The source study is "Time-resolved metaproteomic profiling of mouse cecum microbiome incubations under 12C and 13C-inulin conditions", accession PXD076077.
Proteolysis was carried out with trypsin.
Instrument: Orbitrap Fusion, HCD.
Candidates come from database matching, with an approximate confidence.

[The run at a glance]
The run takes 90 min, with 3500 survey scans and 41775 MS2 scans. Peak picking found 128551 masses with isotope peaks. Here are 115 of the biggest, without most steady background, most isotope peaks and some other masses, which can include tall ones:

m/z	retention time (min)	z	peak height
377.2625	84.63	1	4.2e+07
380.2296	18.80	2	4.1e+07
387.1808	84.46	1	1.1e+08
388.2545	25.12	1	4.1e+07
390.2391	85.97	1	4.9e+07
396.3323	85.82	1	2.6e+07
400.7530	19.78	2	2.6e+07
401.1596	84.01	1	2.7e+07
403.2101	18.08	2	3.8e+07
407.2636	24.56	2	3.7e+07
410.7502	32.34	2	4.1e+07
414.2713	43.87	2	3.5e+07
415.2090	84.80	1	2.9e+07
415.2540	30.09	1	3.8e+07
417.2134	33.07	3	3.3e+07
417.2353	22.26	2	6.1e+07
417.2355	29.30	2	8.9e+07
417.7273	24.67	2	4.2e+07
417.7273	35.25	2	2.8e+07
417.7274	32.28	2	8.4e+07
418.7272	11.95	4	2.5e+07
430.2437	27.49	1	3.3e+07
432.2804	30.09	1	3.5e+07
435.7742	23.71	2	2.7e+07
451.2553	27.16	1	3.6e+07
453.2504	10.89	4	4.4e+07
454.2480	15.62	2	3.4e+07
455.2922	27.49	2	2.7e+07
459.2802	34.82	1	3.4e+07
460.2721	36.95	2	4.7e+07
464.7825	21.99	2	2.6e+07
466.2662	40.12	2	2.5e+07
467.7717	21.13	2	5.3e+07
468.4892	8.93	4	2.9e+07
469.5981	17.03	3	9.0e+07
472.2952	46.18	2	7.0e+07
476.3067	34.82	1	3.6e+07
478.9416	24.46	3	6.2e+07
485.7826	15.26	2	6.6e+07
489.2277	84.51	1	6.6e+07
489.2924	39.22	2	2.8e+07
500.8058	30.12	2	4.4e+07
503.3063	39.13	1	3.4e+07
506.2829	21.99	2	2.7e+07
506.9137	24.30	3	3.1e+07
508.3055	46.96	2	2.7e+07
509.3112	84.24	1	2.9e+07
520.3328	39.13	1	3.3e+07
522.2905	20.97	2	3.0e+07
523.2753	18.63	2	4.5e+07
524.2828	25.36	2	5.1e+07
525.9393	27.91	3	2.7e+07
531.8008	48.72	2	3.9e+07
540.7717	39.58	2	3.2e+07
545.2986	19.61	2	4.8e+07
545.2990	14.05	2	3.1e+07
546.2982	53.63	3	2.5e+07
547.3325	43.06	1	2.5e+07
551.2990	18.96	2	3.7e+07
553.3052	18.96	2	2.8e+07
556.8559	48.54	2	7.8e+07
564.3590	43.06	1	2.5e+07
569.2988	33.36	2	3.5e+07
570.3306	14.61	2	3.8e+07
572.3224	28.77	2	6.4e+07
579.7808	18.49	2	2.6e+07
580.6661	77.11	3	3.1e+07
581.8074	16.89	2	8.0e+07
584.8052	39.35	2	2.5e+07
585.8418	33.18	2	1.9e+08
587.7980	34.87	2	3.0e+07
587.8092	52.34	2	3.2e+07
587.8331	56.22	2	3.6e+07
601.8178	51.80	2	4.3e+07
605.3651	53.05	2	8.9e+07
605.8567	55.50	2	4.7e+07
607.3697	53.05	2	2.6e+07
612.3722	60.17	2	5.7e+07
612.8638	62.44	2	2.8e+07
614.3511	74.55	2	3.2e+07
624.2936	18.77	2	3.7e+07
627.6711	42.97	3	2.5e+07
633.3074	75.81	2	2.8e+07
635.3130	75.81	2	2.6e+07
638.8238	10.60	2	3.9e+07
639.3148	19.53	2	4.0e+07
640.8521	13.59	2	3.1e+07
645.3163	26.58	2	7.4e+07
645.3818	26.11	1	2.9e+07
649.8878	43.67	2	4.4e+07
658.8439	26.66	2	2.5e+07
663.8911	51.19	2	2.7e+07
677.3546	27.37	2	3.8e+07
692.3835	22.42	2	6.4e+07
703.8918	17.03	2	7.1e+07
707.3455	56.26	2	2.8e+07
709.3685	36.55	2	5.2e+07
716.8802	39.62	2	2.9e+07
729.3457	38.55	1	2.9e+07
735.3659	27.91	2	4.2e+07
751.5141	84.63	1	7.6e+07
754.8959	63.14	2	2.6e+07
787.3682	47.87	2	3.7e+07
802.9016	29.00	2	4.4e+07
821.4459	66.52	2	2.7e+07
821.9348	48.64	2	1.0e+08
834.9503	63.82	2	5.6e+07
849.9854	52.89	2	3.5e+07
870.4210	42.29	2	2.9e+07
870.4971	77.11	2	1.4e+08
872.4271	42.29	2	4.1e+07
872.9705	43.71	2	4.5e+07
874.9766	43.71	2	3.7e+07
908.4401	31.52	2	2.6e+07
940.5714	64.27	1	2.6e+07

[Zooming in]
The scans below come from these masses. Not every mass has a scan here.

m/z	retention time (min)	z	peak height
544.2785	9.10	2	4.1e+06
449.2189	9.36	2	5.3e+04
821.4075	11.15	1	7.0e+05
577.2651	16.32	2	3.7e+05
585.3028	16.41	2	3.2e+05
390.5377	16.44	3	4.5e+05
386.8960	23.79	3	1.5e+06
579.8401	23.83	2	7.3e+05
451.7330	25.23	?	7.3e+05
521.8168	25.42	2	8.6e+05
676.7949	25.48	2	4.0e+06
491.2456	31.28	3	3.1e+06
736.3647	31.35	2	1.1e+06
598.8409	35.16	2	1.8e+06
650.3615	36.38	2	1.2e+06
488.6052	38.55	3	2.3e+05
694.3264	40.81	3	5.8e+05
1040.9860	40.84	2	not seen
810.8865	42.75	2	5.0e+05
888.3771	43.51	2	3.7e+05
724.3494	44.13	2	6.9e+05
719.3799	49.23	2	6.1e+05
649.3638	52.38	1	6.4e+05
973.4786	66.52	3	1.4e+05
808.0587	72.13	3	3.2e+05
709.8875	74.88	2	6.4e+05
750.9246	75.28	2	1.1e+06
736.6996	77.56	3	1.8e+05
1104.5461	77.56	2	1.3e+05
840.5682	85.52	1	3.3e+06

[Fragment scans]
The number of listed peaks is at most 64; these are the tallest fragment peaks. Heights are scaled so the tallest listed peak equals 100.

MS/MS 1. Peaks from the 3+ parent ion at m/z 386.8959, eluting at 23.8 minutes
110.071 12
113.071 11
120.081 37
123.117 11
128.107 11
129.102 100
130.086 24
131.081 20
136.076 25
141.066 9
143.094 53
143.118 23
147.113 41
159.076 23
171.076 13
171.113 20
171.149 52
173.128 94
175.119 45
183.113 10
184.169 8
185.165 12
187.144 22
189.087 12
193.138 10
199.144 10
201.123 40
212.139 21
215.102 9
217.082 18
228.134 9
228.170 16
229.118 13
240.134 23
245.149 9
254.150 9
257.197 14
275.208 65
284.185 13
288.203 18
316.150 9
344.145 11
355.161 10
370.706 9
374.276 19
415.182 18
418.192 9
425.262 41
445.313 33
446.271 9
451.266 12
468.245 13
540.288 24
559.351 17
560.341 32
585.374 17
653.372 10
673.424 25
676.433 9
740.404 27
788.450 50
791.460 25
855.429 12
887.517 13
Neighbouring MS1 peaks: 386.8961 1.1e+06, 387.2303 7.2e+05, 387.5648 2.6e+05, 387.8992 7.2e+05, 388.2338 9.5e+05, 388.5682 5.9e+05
Peaks accounted for:
129.102: y1-H2O
275.208: y2
788.450: y7
147.113: y1
445.313: y4
560.341: y5
673.424: y6
130.086: y1-NH3
143.118: a2
171.113: b2
374.276: y3
415.182: internal-DLDA
257.197: y2-H2O
887.517: y8
468.245: b5-H2O
344.145: internal-DLD
316.150: internal-TVD
254.150: b3-H2O
Peptide call: LGTVDLDAVKK
Confidence: almost certain, 99%
Likely also present: VVTDSLDHLR/3 at m/z 385.54, with y1 175.119, b2 199.144, y2 288.203, y3 425.262, y4 540.288, y5 653.372, y6 740.404, y7 855.429

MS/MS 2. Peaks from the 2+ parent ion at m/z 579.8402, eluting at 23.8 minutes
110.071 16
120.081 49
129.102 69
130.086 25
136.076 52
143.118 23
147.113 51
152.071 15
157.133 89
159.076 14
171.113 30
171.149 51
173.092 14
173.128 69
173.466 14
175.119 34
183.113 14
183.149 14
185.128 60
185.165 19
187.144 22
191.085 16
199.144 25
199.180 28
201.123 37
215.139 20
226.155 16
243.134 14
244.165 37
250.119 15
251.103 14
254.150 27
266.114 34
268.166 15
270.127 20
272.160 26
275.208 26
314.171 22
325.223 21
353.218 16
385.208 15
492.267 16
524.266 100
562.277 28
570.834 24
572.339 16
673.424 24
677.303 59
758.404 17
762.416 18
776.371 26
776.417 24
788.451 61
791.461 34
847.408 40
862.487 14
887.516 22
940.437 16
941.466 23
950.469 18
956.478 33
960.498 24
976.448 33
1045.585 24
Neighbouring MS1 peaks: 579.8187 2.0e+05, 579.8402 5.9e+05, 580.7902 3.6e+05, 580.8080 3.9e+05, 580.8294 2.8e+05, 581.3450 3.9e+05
The same neutral mass as scan 1, at another charge and at about the same time. The peaks in common include that scan's b2, y1, y2, y6, y7 and y8.
Peaks accounted for:
129.102: y1-H2O
788.451: y7
147.113: y1
244.165: a3
171.113: b2
254.150: b3-H2O
272.160: b3
275.208: y2
130.086: y1-NH3
673.424: y6
1045.585: y10
570.834: prec-H2O++
143.118: a2
887.516: y8
353.218: b4-H2O
Peptide call: LGTVDLDAVKK
Confidence: almost certain, 99%
Likely also present: ALEAVDAC(+57.02)VGR/2 at m/z 580.79, with y1 175.119, b2 185.128, b3 314.171, b4 385.208, y5 562.277, y6 677.303, y7 776.371, y8 847.408, y9 976.448

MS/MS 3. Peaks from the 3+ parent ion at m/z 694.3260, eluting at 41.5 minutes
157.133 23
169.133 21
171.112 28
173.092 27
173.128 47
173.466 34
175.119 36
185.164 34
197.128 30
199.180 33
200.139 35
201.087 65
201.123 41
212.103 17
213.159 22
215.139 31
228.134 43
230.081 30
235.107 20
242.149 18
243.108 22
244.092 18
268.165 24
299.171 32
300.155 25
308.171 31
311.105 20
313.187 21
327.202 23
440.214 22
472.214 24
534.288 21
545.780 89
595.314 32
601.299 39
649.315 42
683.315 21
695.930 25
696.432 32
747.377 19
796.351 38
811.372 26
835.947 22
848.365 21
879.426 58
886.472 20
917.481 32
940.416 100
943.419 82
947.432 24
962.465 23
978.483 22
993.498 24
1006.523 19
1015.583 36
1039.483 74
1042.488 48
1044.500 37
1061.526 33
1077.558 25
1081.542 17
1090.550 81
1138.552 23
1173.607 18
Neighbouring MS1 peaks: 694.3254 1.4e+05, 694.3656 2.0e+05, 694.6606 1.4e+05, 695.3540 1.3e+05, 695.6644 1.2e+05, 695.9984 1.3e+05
Peaks accounted for:
940.416: b8
943.419: y9
1039.483: b9
879.426: y9-CH4SO
1042.488: y10
649.315: y7
201.123: y2-NH3
796.351: y8
200.139: y2-H2O
308.171: b3
171.112: b2
811.372: b7
1077.558: y11-CH4SO
472.214: y9++
1138.552: b10
978.483: y10-CH4SO
440.214: y9-CH4SO++
683.315: b6
534.288: y6
Peptide call: GIHPDYQEVVFM(+15.99)DSATGAK
Confidence: almost certain, 99%

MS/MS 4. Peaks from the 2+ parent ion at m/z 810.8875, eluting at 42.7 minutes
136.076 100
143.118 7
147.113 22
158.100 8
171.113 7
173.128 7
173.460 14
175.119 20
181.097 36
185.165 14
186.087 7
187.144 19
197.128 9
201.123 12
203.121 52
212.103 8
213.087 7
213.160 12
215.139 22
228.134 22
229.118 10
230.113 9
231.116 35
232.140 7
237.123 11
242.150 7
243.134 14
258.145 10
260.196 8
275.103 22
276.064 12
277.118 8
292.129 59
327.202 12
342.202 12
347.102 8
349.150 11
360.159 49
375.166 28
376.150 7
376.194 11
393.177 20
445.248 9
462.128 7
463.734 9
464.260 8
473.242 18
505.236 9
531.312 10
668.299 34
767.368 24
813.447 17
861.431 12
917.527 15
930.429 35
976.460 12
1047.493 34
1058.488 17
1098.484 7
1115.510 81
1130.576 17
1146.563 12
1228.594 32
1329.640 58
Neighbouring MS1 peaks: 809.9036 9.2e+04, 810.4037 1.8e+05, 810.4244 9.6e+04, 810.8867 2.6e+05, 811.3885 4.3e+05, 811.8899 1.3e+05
Peaks accounted for:
136.076: immonium Y
1115.510: y9
292.129: b2
1329.640: y11
930.429: y7
668.299: y5
1228.594: y10
375.166: b3-H2O
767.368: y6
215.139: internal-TL
275.103: b2-NH3
175.119: y1
393.177: b3
187.144: internal-TL-CO
1058.488: y8
349.150: internal-GQY
376.194: y3
230.113: internal-QT
197.128: internal-TL-H2O
505.236: y4
212.103: internal-QT-H2O
143.118: internal-LG-CO
186.087: internal-GQ
376.150: b3-NH3
1098.484: y9-NH3
171.113: internal-LG
Peptide call: YQTLGQYVYENSR
Confidence: almost certain, 99%

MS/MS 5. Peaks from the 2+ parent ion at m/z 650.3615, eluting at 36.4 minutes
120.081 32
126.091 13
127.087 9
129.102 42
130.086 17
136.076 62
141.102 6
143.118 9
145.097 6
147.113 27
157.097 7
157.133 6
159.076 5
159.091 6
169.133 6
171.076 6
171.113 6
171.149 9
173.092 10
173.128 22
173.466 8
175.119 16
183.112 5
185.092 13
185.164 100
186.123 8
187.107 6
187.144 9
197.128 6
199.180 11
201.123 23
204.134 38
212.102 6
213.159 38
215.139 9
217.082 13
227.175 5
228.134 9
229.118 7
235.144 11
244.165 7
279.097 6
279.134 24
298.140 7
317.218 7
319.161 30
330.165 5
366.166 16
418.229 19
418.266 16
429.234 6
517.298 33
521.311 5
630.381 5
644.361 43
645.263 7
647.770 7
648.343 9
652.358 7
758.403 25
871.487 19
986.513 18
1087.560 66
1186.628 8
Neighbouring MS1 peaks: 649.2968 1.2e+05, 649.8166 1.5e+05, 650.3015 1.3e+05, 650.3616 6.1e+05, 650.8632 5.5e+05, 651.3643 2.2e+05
Peaks accounted for:
185.164: a2
1087.560: y10
644.361: y6
129.102: y1-H2O
213.159: b2
147.113: y1
758.403: y7
871.487: y8
986.513: y9
130.086: y1-NH3
418.266: y4
1186.628: y11
317.218: y3
429.234: b4
330.165: internal-TDI
Peptide call: IVTDINPETGLK
Confidence: highly likely, 90%
Competing matches: IVTDINPETLGK (less likely, 5%)
The order of two neighbouring residues is in doubt.

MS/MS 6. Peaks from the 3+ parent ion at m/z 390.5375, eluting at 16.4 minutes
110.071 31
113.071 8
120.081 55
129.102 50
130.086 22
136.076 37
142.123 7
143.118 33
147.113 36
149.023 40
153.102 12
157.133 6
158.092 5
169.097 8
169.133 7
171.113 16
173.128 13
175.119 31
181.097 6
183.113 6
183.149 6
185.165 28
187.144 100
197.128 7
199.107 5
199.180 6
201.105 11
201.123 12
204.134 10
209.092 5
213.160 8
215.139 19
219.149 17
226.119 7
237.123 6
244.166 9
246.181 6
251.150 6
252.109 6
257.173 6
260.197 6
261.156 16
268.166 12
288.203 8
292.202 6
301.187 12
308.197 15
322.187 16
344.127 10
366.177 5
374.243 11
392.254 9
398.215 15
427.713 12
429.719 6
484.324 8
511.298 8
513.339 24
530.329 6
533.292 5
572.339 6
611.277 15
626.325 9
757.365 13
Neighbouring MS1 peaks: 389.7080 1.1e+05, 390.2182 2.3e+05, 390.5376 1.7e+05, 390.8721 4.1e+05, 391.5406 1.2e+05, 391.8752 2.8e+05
Peaks accounted for:
187.144: a2
129.102: y1-H2O
147.113: y1
110.071: immonium H
130.086: y1-NH3
215.139: b2
261.156: y2
398.215: y3
757.365: y6
427.713: y7++
344.127: internal-PMD
626.325: y5
511.298: y4
197.128: b2-H2O
366.177: internal-DIH
Peptide call: TLTPMDIHNK
Confidence: almost certain, 99%

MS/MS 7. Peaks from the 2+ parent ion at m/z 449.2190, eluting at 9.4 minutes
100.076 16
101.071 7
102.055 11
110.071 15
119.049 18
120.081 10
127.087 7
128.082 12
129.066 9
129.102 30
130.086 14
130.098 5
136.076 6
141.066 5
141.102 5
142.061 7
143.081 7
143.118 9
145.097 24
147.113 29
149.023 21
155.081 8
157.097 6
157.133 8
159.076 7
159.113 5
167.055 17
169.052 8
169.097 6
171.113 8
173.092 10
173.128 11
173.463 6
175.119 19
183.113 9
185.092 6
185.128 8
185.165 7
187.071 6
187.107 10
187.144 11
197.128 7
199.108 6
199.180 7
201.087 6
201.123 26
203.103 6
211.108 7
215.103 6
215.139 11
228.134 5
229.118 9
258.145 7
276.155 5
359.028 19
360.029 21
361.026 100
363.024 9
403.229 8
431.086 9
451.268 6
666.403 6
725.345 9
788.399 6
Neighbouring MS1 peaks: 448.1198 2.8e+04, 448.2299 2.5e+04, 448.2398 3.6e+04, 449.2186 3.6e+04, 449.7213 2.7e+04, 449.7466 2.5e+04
Peaks accounted for:
129.102: y1-H2O
147.113: y1
145.097: a2
130.086: y1-NH3
102.055: immonium E
120.081: immonium F
173.092: b2
725.345: y6
155.081: b2-H2O
Peptide call: TANTESFK
Confidence: more likely than not, 80%
Competing matches: something unlisted (less likely, 20%)

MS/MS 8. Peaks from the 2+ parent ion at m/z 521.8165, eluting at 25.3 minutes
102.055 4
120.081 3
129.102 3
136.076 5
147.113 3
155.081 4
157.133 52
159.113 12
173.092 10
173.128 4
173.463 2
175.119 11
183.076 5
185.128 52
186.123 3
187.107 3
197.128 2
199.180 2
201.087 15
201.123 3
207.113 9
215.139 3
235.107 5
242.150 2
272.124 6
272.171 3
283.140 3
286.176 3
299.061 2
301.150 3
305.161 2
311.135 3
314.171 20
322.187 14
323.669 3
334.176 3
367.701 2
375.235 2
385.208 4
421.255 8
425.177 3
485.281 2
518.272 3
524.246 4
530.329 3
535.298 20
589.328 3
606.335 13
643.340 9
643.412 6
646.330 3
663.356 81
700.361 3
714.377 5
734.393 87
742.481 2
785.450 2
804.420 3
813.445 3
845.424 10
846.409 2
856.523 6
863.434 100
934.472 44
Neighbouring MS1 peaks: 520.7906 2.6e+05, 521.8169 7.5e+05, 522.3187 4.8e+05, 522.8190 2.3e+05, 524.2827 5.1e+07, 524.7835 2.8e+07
Peaks accounted for:
159.113: a2
643.412: y6
856.523: y8
129.102: y1-H2O
301.150: b3
283.140: b3-H2O
187.107: b2
530.329: y5
147.113: y1
286.176: y3-NH3
742.481: y7
Peptide call: SVNVIVQGVK
Confidence: highly likely, 90%

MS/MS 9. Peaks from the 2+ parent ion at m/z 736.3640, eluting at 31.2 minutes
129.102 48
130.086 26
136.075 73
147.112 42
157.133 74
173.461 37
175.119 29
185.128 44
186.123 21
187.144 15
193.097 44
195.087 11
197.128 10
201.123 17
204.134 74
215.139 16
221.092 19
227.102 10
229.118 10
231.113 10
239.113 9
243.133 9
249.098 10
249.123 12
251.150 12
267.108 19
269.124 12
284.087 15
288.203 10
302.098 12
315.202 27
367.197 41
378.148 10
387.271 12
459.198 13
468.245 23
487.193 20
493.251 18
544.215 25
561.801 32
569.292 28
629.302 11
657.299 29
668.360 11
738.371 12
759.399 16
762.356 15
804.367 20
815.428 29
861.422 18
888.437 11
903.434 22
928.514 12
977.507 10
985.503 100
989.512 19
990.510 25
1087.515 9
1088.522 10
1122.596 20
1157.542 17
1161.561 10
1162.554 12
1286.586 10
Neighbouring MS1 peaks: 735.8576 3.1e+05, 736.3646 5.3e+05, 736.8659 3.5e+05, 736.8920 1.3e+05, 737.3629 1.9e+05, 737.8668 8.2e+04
Peaks accounted for:
204.134: y2
136.075: immonium Y
129.102: y1-H2O
193.097: a2
147.112: y1
367.197: y3
561.801: y10++
657.299: b6
815.428: y7
569.292: y5
130.086: y1-NH3
544.215: b5
468.245: y4
903.434: b8
186.123: y2-H2O
1122.596: y10
487.193: b4
804.367: b7
267.108: internal-EH
221.092: b2
201.123: internal-VT
459.198: a4
928.514: y8
668.360: y6
195.087: internal-HG
629.302: a6
1088.522: b10-H2O isotope
249.098: internal-EH-H2O
239.113: internal-EH-CO
1087.515: b10-H2O
Peptide call: GYEHGIFVTTYGK
Confidence: almost certain, 99%

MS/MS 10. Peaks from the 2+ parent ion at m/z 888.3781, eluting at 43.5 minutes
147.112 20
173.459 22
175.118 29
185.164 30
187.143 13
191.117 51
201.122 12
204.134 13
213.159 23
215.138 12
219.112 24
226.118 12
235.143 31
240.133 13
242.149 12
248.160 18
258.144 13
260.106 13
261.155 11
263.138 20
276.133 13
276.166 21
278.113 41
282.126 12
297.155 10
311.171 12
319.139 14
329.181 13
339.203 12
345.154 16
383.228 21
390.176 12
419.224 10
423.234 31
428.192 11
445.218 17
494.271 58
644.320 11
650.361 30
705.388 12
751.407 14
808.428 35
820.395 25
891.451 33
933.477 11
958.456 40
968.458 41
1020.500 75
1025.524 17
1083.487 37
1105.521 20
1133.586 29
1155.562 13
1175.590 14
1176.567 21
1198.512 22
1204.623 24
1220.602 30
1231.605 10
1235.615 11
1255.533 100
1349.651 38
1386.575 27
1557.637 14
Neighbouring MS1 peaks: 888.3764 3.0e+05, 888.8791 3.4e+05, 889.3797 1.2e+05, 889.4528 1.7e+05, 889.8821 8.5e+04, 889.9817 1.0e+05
Peaks accounted for:
1255.533: y12
494.271: y4
191.117: a2
968.458: y9
1083.487: y10
808.428: y8
423.234: y3
650.361: y6
175.118: y1
1386.575: y13
219.112: b2
1198.512: y11
276.166: y2
1557.637: y15
319.139: internal-FGN
751.407: y7
329.181: internal-TGVA
276.133: b3
258.144: internal-TGV
240.133: internal-TGV-H2O
390.176: b4
Peptide call: AFGNMGDDC(+57.02)GTGVAFTR
Confidence: almost certain, 99%

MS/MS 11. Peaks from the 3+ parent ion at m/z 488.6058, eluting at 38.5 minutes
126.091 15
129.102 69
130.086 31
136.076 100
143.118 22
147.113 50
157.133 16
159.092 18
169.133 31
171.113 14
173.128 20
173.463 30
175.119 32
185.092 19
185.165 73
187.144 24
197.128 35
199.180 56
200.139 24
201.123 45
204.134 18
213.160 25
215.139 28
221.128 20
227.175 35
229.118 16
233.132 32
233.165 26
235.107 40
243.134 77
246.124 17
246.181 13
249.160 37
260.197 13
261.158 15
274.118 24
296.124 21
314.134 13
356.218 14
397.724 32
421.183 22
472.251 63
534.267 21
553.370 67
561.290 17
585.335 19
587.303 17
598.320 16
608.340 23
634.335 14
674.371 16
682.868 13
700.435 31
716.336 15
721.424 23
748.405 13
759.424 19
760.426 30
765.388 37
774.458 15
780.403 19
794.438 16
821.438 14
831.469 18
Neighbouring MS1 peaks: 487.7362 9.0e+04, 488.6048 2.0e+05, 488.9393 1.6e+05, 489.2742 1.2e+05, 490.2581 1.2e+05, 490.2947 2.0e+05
Peaks accounted for:
129.102: y1-H2O
472.251: y4
147.113: y1
197.128: b2
130.086: y1-NH3
169.133: a2
585.335: y5
780.403: b7
831.469: y7
261.158: y2
682.868: y12++
Peptide call: VPADHIFVLPNNK
Confidence: almost certain, 99%

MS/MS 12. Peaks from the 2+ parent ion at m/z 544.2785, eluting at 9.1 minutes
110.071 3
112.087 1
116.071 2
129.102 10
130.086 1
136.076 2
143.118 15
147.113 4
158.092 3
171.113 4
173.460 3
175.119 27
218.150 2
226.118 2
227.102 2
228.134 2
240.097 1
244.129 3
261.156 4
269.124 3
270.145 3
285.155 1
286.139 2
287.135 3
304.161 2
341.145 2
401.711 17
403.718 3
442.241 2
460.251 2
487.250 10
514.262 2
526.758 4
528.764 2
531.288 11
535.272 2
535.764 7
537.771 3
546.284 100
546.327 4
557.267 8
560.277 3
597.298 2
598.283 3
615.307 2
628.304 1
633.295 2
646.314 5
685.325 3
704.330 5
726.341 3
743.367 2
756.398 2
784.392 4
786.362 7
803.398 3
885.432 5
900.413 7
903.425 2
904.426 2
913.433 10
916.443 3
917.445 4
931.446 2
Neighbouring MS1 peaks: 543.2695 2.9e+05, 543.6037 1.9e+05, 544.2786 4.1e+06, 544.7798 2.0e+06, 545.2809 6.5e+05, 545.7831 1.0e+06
Peaks accounted for:
175.119: y1
401.711: y6++
143.118: a2
531.288: y4
913.433: b8
557.267: b5
900.413: y7-NH3
535.764: prec-NH3++
646.314: y5
784.392: b7
917.445: y7
171.113: b2
685.325: b6
158.092: y1-NH3
287.135: y2-NH3
304.161: y2
535.272: prec-H2O++
514.262: y4-NH3
442.241: b4
756.398: a7
286.139: b3
628.304: y5-H2O
112.087: immonium R-NH3
Peptide call: GIDRDQVER
Confidence: almost certain, 99%

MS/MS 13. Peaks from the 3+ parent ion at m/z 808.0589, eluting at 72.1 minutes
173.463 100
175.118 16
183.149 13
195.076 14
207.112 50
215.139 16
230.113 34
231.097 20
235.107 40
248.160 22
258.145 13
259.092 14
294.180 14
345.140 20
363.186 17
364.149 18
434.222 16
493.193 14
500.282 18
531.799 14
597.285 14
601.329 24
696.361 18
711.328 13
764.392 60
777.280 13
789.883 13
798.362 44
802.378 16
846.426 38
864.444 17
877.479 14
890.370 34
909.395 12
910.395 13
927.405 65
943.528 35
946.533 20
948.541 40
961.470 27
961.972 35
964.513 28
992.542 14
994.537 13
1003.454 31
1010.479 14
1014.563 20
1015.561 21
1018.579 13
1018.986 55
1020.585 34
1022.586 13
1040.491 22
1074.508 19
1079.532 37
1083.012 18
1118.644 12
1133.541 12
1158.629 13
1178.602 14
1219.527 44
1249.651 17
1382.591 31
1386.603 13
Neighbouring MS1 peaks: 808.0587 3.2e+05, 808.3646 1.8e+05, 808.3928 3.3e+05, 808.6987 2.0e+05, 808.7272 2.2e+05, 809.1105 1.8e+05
Peaks accounted for:
1018.986: y17++
846.426: y14++
961.972: y16++ isotope
961.470: y16++
1074.508: y18-NH3++
1083.012: y18++
864.444: y7
802.378: prec-NH3+++
294.180: y2
992.542: y8
1010.479: y17-NH3++
789.883: y13++
258.145: b3
1133.541: y19++
Peptide call: GVTQDTELDENDLKELAEQFK
Confidence: highly likely, 90%
Likely also present: NKNPELPIGVIAVDSIYTPVER/3 at m/z 808.78, with y1 175.118, y4 500.282, y5 601.329, b6 696.361, y6 764.392, y7 877.479, y8 964.513, y9 1079.532, y10 1178.602

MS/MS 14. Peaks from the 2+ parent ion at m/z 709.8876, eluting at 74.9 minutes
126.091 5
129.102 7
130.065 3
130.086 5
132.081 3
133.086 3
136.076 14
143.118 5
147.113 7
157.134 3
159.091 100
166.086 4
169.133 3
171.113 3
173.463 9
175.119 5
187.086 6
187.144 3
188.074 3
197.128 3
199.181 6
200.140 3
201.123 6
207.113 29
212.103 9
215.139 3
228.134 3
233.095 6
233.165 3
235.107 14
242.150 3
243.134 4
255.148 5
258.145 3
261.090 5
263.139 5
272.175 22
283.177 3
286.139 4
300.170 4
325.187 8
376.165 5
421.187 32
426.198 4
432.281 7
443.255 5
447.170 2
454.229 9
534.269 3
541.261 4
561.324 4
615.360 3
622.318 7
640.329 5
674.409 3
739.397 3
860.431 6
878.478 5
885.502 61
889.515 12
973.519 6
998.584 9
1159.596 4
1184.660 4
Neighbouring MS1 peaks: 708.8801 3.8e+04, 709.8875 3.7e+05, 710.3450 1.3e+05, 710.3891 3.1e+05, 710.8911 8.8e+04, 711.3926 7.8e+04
Peaks accounted for:
159.091: immonium W
885.502: y8
421.187: b3
207.113: a2
272.175: internal-WI-CO
235.107: b2
454.229: internal-PNIE
998.584: y9
212.103: internal-PN
325.187: internal-IPN
129.102: y1-H2O
147.113: y1
432.281: y4
443.255: y8++
640.329: internal-PNIESV
130.086: y1-NH3
541.261: internal-PNIES
243.134: internal-IE
300.170: internal-WI
1184.660: y10
561.324: y5
228.134: internal-NI
674.409: y6
200.140: internal-NI-CO
534.269: b4
215.139: internal-IE-CO
Peptide call: SFWIPNIESVVK
Confidence: almost certain, 99%

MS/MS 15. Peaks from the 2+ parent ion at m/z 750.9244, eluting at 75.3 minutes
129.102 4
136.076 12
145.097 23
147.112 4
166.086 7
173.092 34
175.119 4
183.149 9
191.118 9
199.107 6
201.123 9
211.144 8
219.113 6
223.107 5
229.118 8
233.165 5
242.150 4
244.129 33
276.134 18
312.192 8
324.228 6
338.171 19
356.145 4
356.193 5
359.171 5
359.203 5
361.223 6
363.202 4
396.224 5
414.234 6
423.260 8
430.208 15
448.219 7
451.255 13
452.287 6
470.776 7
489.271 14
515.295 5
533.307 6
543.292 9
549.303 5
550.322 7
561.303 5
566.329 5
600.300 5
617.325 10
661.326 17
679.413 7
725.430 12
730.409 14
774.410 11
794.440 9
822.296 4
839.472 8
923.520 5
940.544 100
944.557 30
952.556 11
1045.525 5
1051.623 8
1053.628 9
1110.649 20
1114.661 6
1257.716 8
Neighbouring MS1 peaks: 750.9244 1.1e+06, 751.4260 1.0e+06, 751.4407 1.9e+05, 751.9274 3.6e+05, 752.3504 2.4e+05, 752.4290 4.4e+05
Peaks accounted for:
940.544: y8
173.092: b2
244.129: b3
145.097: a2
1110.649: y10
276.134: internal-AFG
430.208: b5-H2O
489.271: y4
730.409: y6
617.325: y5
543.292: b6-H2O
191.118: internal-AF-CO
1053.628: y9
201.123: internal-LD-CO
183.149: internal-LP-CO
229.118: internal-LD
1257.716: y11
211.144: internal-LP
448.219: b5
679.413: internal-PILQNL
470.776: y8++
452.287: internal-PILQ
219.113: internal-AF
324.228: internal-LPI
533.307: a6
923.520: y8-NH3
561.303: b6
566.329: internal-PILQN
600.300: y5-NH3
356.193: internal-LQN
129.102: y1-H2O
147.112: y1
242.150: internal-LQ
Peptide call: TAAFGLPILQNLDK
Confidence: almost certain, 99%

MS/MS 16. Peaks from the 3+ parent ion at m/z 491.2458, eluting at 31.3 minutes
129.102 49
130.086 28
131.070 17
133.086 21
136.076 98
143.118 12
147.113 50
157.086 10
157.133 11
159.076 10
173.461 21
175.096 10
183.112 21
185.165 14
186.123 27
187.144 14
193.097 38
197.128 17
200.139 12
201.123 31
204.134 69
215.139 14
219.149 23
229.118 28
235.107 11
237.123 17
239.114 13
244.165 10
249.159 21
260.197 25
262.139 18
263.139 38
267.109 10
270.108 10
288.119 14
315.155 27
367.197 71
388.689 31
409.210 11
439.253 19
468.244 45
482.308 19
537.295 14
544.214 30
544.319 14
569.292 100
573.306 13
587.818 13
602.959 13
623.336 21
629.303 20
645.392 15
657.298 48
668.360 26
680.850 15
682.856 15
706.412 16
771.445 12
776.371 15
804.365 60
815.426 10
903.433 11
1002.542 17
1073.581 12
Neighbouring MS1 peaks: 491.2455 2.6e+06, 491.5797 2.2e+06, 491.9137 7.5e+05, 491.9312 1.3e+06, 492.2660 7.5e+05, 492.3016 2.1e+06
The same neutral mass as scan 9, in a different charge state and at about the same time. Shared peaks include scan 9's b8, y1, y2, y3, y4, y5, y6 and y7.
Peaks accounted for:
569.292: y5
136.076: immonium Y
367.197: y3
204.134: y2
804.365: b7
147.113: y1
129.102: y1-H2O
657.298: b6
468.244: y4
193.097: a2
201.123: internal-VT
544.214: b5
130.086: y1-NH3
186.123: y2-H2O
668.360: y6
183.112: internal-VT-H2O
629.303: a6
776.371: a7
239.114: internal-EH-CO
903.433: b8
815.426: y7
267.109: internal-EH
Peptide call: GYEHGIFVTTYGK
Confidence: almost certain, 99%

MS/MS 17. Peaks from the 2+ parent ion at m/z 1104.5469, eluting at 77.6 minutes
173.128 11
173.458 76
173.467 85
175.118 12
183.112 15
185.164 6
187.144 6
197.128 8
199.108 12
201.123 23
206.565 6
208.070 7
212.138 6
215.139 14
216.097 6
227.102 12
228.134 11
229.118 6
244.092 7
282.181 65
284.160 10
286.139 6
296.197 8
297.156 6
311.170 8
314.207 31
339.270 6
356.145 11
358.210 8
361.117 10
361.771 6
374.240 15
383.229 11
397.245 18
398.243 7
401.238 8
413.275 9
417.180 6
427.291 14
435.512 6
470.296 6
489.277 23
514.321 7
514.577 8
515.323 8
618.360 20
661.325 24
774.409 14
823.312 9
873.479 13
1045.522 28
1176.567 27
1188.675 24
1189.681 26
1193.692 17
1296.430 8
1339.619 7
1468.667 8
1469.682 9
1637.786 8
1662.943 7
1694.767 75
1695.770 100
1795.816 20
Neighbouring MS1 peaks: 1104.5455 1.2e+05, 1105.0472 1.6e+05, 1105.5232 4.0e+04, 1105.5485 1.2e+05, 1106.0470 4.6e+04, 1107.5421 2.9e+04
Peaks accounted for:
1695.770: y15 isotope
1694.767: y15
282.181: b3-H2O
314.207: internal-TVI
1045.522: y10
1176.567: y11
661.325: y6
201.123: b2
489.277: y4
1795.816: y16
183.112: b2-H2O
774.409: y7
873.479: y8
175.118: y1
173.128: a2
356.145: internal-PEE
413.275: b4
1469.682: y13 isotope
296.197: internal-TVI-H2O
1468.667: y13
1339.619: y12
514.321: b5
286.139: internal-IGD
Peptide call: VTVITPEEYMGDVIGDLNSR
Confidence: almost certain, 99%

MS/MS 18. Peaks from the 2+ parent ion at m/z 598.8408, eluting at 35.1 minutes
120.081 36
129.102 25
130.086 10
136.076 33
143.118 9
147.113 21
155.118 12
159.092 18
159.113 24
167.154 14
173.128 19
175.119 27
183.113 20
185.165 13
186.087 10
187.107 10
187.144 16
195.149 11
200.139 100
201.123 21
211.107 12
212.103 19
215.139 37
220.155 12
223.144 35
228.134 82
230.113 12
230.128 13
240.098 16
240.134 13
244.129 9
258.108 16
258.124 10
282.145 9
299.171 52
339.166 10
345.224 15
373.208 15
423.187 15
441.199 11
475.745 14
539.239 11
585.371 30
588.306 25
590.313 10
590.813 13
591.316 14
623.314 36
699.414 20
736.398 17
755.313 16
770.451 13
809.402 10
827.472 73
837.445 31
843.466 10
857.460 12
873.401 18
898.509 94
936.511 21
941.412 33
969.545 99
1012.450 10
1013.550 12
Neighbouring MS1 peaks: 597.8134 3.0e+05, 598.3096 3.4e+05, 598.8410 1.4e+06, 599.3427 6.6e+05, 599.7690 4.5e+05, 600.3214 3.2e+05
Peaks accounted for:
200.139: a2
969.545: y10
898.509: y9
228.134: b2
827.472: y8
299.171: b3
585.371: y5
175.119: y1
201.123: internal-IS
699.414: y6
183.113: internal-IS-H2O
173.128: internal-IS-CO
212.103: internal-NP
770.451: y7
211.107: b2-NH3
186.087: internal-AN
282.145: b3-NH3
Peptide call: NLAAGANPISLR
Confidence: almost certain, 99%

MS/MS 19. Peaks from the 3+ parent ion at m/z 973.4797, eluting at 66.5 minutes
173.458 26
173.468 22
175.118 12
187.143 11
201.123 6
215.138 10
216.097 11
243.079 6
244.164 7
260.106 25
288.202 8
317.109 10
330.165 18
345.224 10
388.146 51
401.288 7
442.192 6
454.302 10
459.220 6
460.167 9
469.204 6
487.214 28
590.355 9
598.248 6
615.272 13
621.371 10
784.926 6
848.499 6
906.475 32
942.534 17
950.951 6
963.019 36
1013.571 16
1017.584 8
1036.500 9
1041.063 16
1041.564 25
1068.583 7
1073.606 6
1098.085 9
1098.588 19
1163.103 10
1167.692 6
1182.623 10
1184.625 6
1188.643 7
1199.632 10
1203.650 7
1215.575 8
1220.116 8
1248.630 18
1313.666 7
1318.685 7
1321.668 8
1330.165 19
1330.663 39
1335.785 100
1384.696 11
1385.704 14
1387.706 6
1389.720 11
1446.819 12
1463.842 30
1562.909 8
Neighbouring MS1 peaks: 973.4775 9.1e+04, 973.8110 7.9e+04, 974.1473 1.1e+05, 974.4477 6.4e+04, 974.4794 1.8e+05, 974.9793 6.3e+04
Peaks accounted for:
1330.663: y24++ isotope
963.019: y17++
906.475: y16++
1041.564: y19++ isotope
260.106: b2
1098.588: y20++ isotope
1330.165: y24++
1248.630: y23++
1041.063: y19++
175.118: y1
1098.085: y20++
1220.116: y22++
784.926: y14++
Peptide call: VC(+57.02)YGDENGVIGWNVNVITTAAERPQR
Confidence: highly likely, 90%

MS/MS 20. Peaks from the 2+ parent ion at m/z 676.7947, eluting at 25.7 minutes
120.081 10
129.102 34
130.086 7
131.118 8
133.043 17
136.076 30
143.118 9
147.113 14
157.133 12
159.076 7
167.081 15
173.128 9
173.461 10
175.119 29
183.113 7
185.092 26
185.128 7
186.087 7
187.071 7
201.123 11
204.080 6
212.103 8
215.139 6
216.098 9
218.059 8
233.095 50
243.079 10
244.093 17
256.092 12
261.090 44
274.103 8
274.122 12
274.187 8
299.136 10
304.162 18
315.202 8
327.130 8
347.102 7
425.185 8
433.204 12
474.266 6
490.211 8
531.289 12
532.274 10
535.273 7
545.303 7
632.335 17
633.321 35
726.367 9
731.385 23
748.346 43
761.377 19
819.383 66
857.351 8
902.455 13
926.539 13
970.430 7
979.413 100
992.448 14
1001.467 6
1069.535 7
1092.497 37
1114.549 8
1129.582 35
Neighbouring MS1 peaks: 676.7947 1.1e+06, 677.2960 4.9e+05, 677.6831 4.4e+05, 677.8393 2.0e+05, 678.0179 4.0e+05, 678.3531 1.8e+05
Peaks accounted for:
979.413: y8
819.383: y7
233.095: a2
261.090: b2
748.346: y6
1092.497: y9
633.321: y5
175.119: y1
304.162: y2
133.043: immonium C(cam)
274.122: internal-IC(+57.02)
433.204: y3
201.123: internal-TV
532.274: y4
243.079: b2-H2O
173.128: internal-TV-CO
490.211: y8++
187.071: internal-AD
159.076: internal-AD-CO
347.102: internal-C(+57.02)AD
183.113: internal-TV-H2O
Peptide call: EMIC(+57.02)ADTVEER
Confidence: almost certain, 99%

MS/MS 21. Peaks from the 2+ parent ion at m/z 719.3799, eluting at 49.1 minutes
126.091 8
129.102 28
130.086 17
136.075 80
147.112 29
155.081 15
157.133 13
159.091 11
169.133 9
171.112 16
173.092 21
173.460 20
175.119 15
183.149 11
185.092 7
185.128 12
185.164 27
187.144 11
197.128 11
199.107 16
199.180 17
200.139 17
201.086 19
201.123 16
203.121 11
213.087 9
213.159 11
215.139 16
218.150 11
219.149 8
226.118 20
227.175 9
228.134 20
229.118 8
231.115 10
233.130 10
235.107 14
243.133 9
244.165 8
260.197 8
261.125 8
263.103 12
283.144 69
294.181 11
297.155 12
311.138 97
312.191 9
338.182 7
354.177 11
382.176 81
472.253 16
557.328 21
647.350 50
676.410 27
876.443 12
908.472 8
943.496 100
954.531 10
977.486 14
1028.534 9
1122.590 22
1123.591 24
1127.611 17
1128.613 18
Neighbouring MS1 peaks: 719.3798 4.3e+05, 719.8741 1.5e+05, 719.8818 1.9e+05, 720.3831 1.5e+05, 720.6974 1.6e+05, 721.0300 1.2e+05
Peaks accounted for:
943.496: y8
311.138: b2
382.176: b3
136.075: immonium Y
283.144: a2
647.350: y5
147.112: y1
129.102: y1-H2O
226.118: internal-PQ
1128.613: y10 isotope
1127.611: y10
130.086: y1-NH3
472.253: y8++
235.107: internal-YA
157.133: internal-AL-CO
297.155: internal-PQA
185.128: internal-AL
294.181: y2
354.177: a3
Peptide call: FYALPQAPQQFK
Confidence: almost certain, 99%

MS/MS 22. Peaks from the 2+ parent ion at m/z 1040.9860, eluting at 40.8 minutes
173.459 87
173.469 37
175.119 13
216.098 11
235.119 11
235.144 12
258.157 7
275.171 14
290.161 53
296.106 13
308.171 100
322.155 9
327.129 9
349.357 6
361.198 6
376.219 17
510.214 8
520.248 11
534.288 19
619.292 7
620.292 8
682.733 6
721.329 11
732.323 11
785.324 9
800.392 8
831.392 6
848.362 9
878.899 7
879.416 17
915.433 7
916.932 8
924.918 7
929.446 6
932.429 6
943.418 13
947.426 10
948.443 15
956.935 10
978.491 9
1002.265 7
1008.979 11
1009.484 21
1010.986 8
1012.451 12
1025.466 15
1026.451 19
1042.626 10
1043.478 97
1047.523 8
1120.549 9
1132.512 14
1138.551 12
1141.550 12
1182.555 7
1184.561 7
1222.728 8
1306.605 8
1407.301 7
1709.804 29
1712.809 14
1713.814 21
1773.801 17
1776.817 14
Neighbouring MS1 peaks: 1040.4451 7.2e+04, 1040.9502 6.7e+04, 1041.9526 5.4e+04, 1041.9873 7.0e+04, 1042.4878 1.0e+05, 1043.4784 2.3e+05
Same neutral mass as scan 3, at another charge. Shared peaks include scan 3's b3, b10, y6 and y9.
Peaks accounted for:
308.171: b3
290.161: b3-H2O
1709.804: y16-CH4SO
1009.484: prec-CH4SO++ isotope
534.288: y6
376.219: y4
879.416: y9-CH4SO
1773.801: y16
1025.466: y10-NH3
275.171: y3
943.418: y9
1141.550: y11
1138.551: b10
732.323: internal-PDYQEV
520.248: b5
1008.979: prec-CH4SO++
947.426: y17-NH3++
1120.549: b10-H2O
978.491: y10-CH4SO
Peptide call: GIHPDYQEVVFM(+15.99)DSATGAK
Confidence: highly likely, 90%

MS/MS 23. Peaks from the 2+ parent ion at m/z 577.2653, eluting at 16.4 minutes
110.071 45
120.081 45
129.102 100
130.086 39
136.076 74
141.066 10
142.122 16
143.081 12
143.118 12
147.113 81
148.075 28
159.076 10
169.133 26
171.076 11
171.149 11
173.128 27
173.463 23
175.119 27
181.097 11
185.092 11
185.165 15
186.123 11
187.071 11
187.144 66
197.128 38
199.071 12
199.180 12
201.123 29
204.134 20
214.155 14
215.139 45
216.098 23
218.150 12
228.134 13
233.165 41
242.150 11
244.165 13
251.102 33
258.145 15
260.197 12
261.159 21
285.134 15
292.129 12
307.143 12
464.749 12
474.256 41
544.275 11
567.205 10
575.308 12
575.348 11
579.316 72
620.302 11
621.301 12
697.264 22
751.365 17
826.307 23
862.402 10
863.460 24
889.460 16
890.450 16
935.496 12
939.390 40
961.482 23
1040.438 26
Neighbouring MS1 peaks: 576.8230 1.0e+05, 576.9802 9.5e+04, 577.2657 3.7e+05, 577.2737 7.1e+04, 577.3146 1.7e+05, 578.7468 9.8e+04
Peaks accounted for:
129.102: y1-H2O
147.113: y1
187.144: a2
215.139: b2
939.390: y7
130.086: y1-NH3
197.128: b2-H2O
1040.438: y8
826.307: y6
697.264: y5
307.143: y2
Peptide call: ITLEC(+57.02)TEC(+57.02)K
Confidence: almost certain, 99%

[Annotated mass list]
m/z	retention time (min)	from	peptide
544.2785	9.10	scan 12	GIDRDQVER
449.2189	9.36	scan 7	TANTESFK (uncertain)
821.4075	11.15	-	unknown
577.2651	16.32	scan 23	ITLEC(+57.02)TEC(+57.02)K
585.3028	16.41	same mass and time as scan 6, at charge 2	TLTPMDIHNK
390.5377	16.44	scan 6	TLTPMDIHNK
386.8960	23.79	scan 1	LGTVDLDAVKK
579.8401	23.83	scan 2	LGTVDLDAVKK
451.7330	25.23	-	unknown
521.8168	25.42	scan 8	SVNVIVQGVK
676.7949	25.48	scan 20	EMIC(+57.02)ADTVEER
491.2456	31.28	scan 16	GYEHGIFVTTYGK
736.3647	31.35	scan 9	GYEHGIFVTTYGK
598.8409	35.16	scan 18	NLAAGANPISLR
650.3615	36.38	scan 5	IVTDINPETGLK
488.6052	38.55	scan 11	VPADHIFVLPNNK
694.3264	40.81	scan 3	GIHPDYQEVVFM(+15.99)DSATGAK
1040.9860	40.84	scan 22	GIHPDYQEVVFM(+15.99)DSATGAK
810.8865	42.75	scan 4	YQTLGQYVYENSR
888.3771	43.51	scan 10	AFGNMGDDC(+57.02)GTGVAFTR
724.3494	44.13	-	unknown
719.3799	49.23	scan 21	FYALPQAPQQFK
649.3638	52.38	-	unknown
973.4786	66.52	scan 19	VC(+57.02)YGDENGVIGWNVNVITTAAERPQR
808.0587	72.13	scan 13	GVTQDTELDENDLKELAEQFK
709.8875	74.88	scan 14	SFWIPNIESVVK
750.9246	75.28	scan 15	TAAFGLPILQNLDK
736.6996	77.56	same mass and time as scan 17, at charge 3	VTVITPEEYMGDVIGDLNSR
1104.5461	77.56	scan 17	VTVITPEEYMGDVIGDLNSR
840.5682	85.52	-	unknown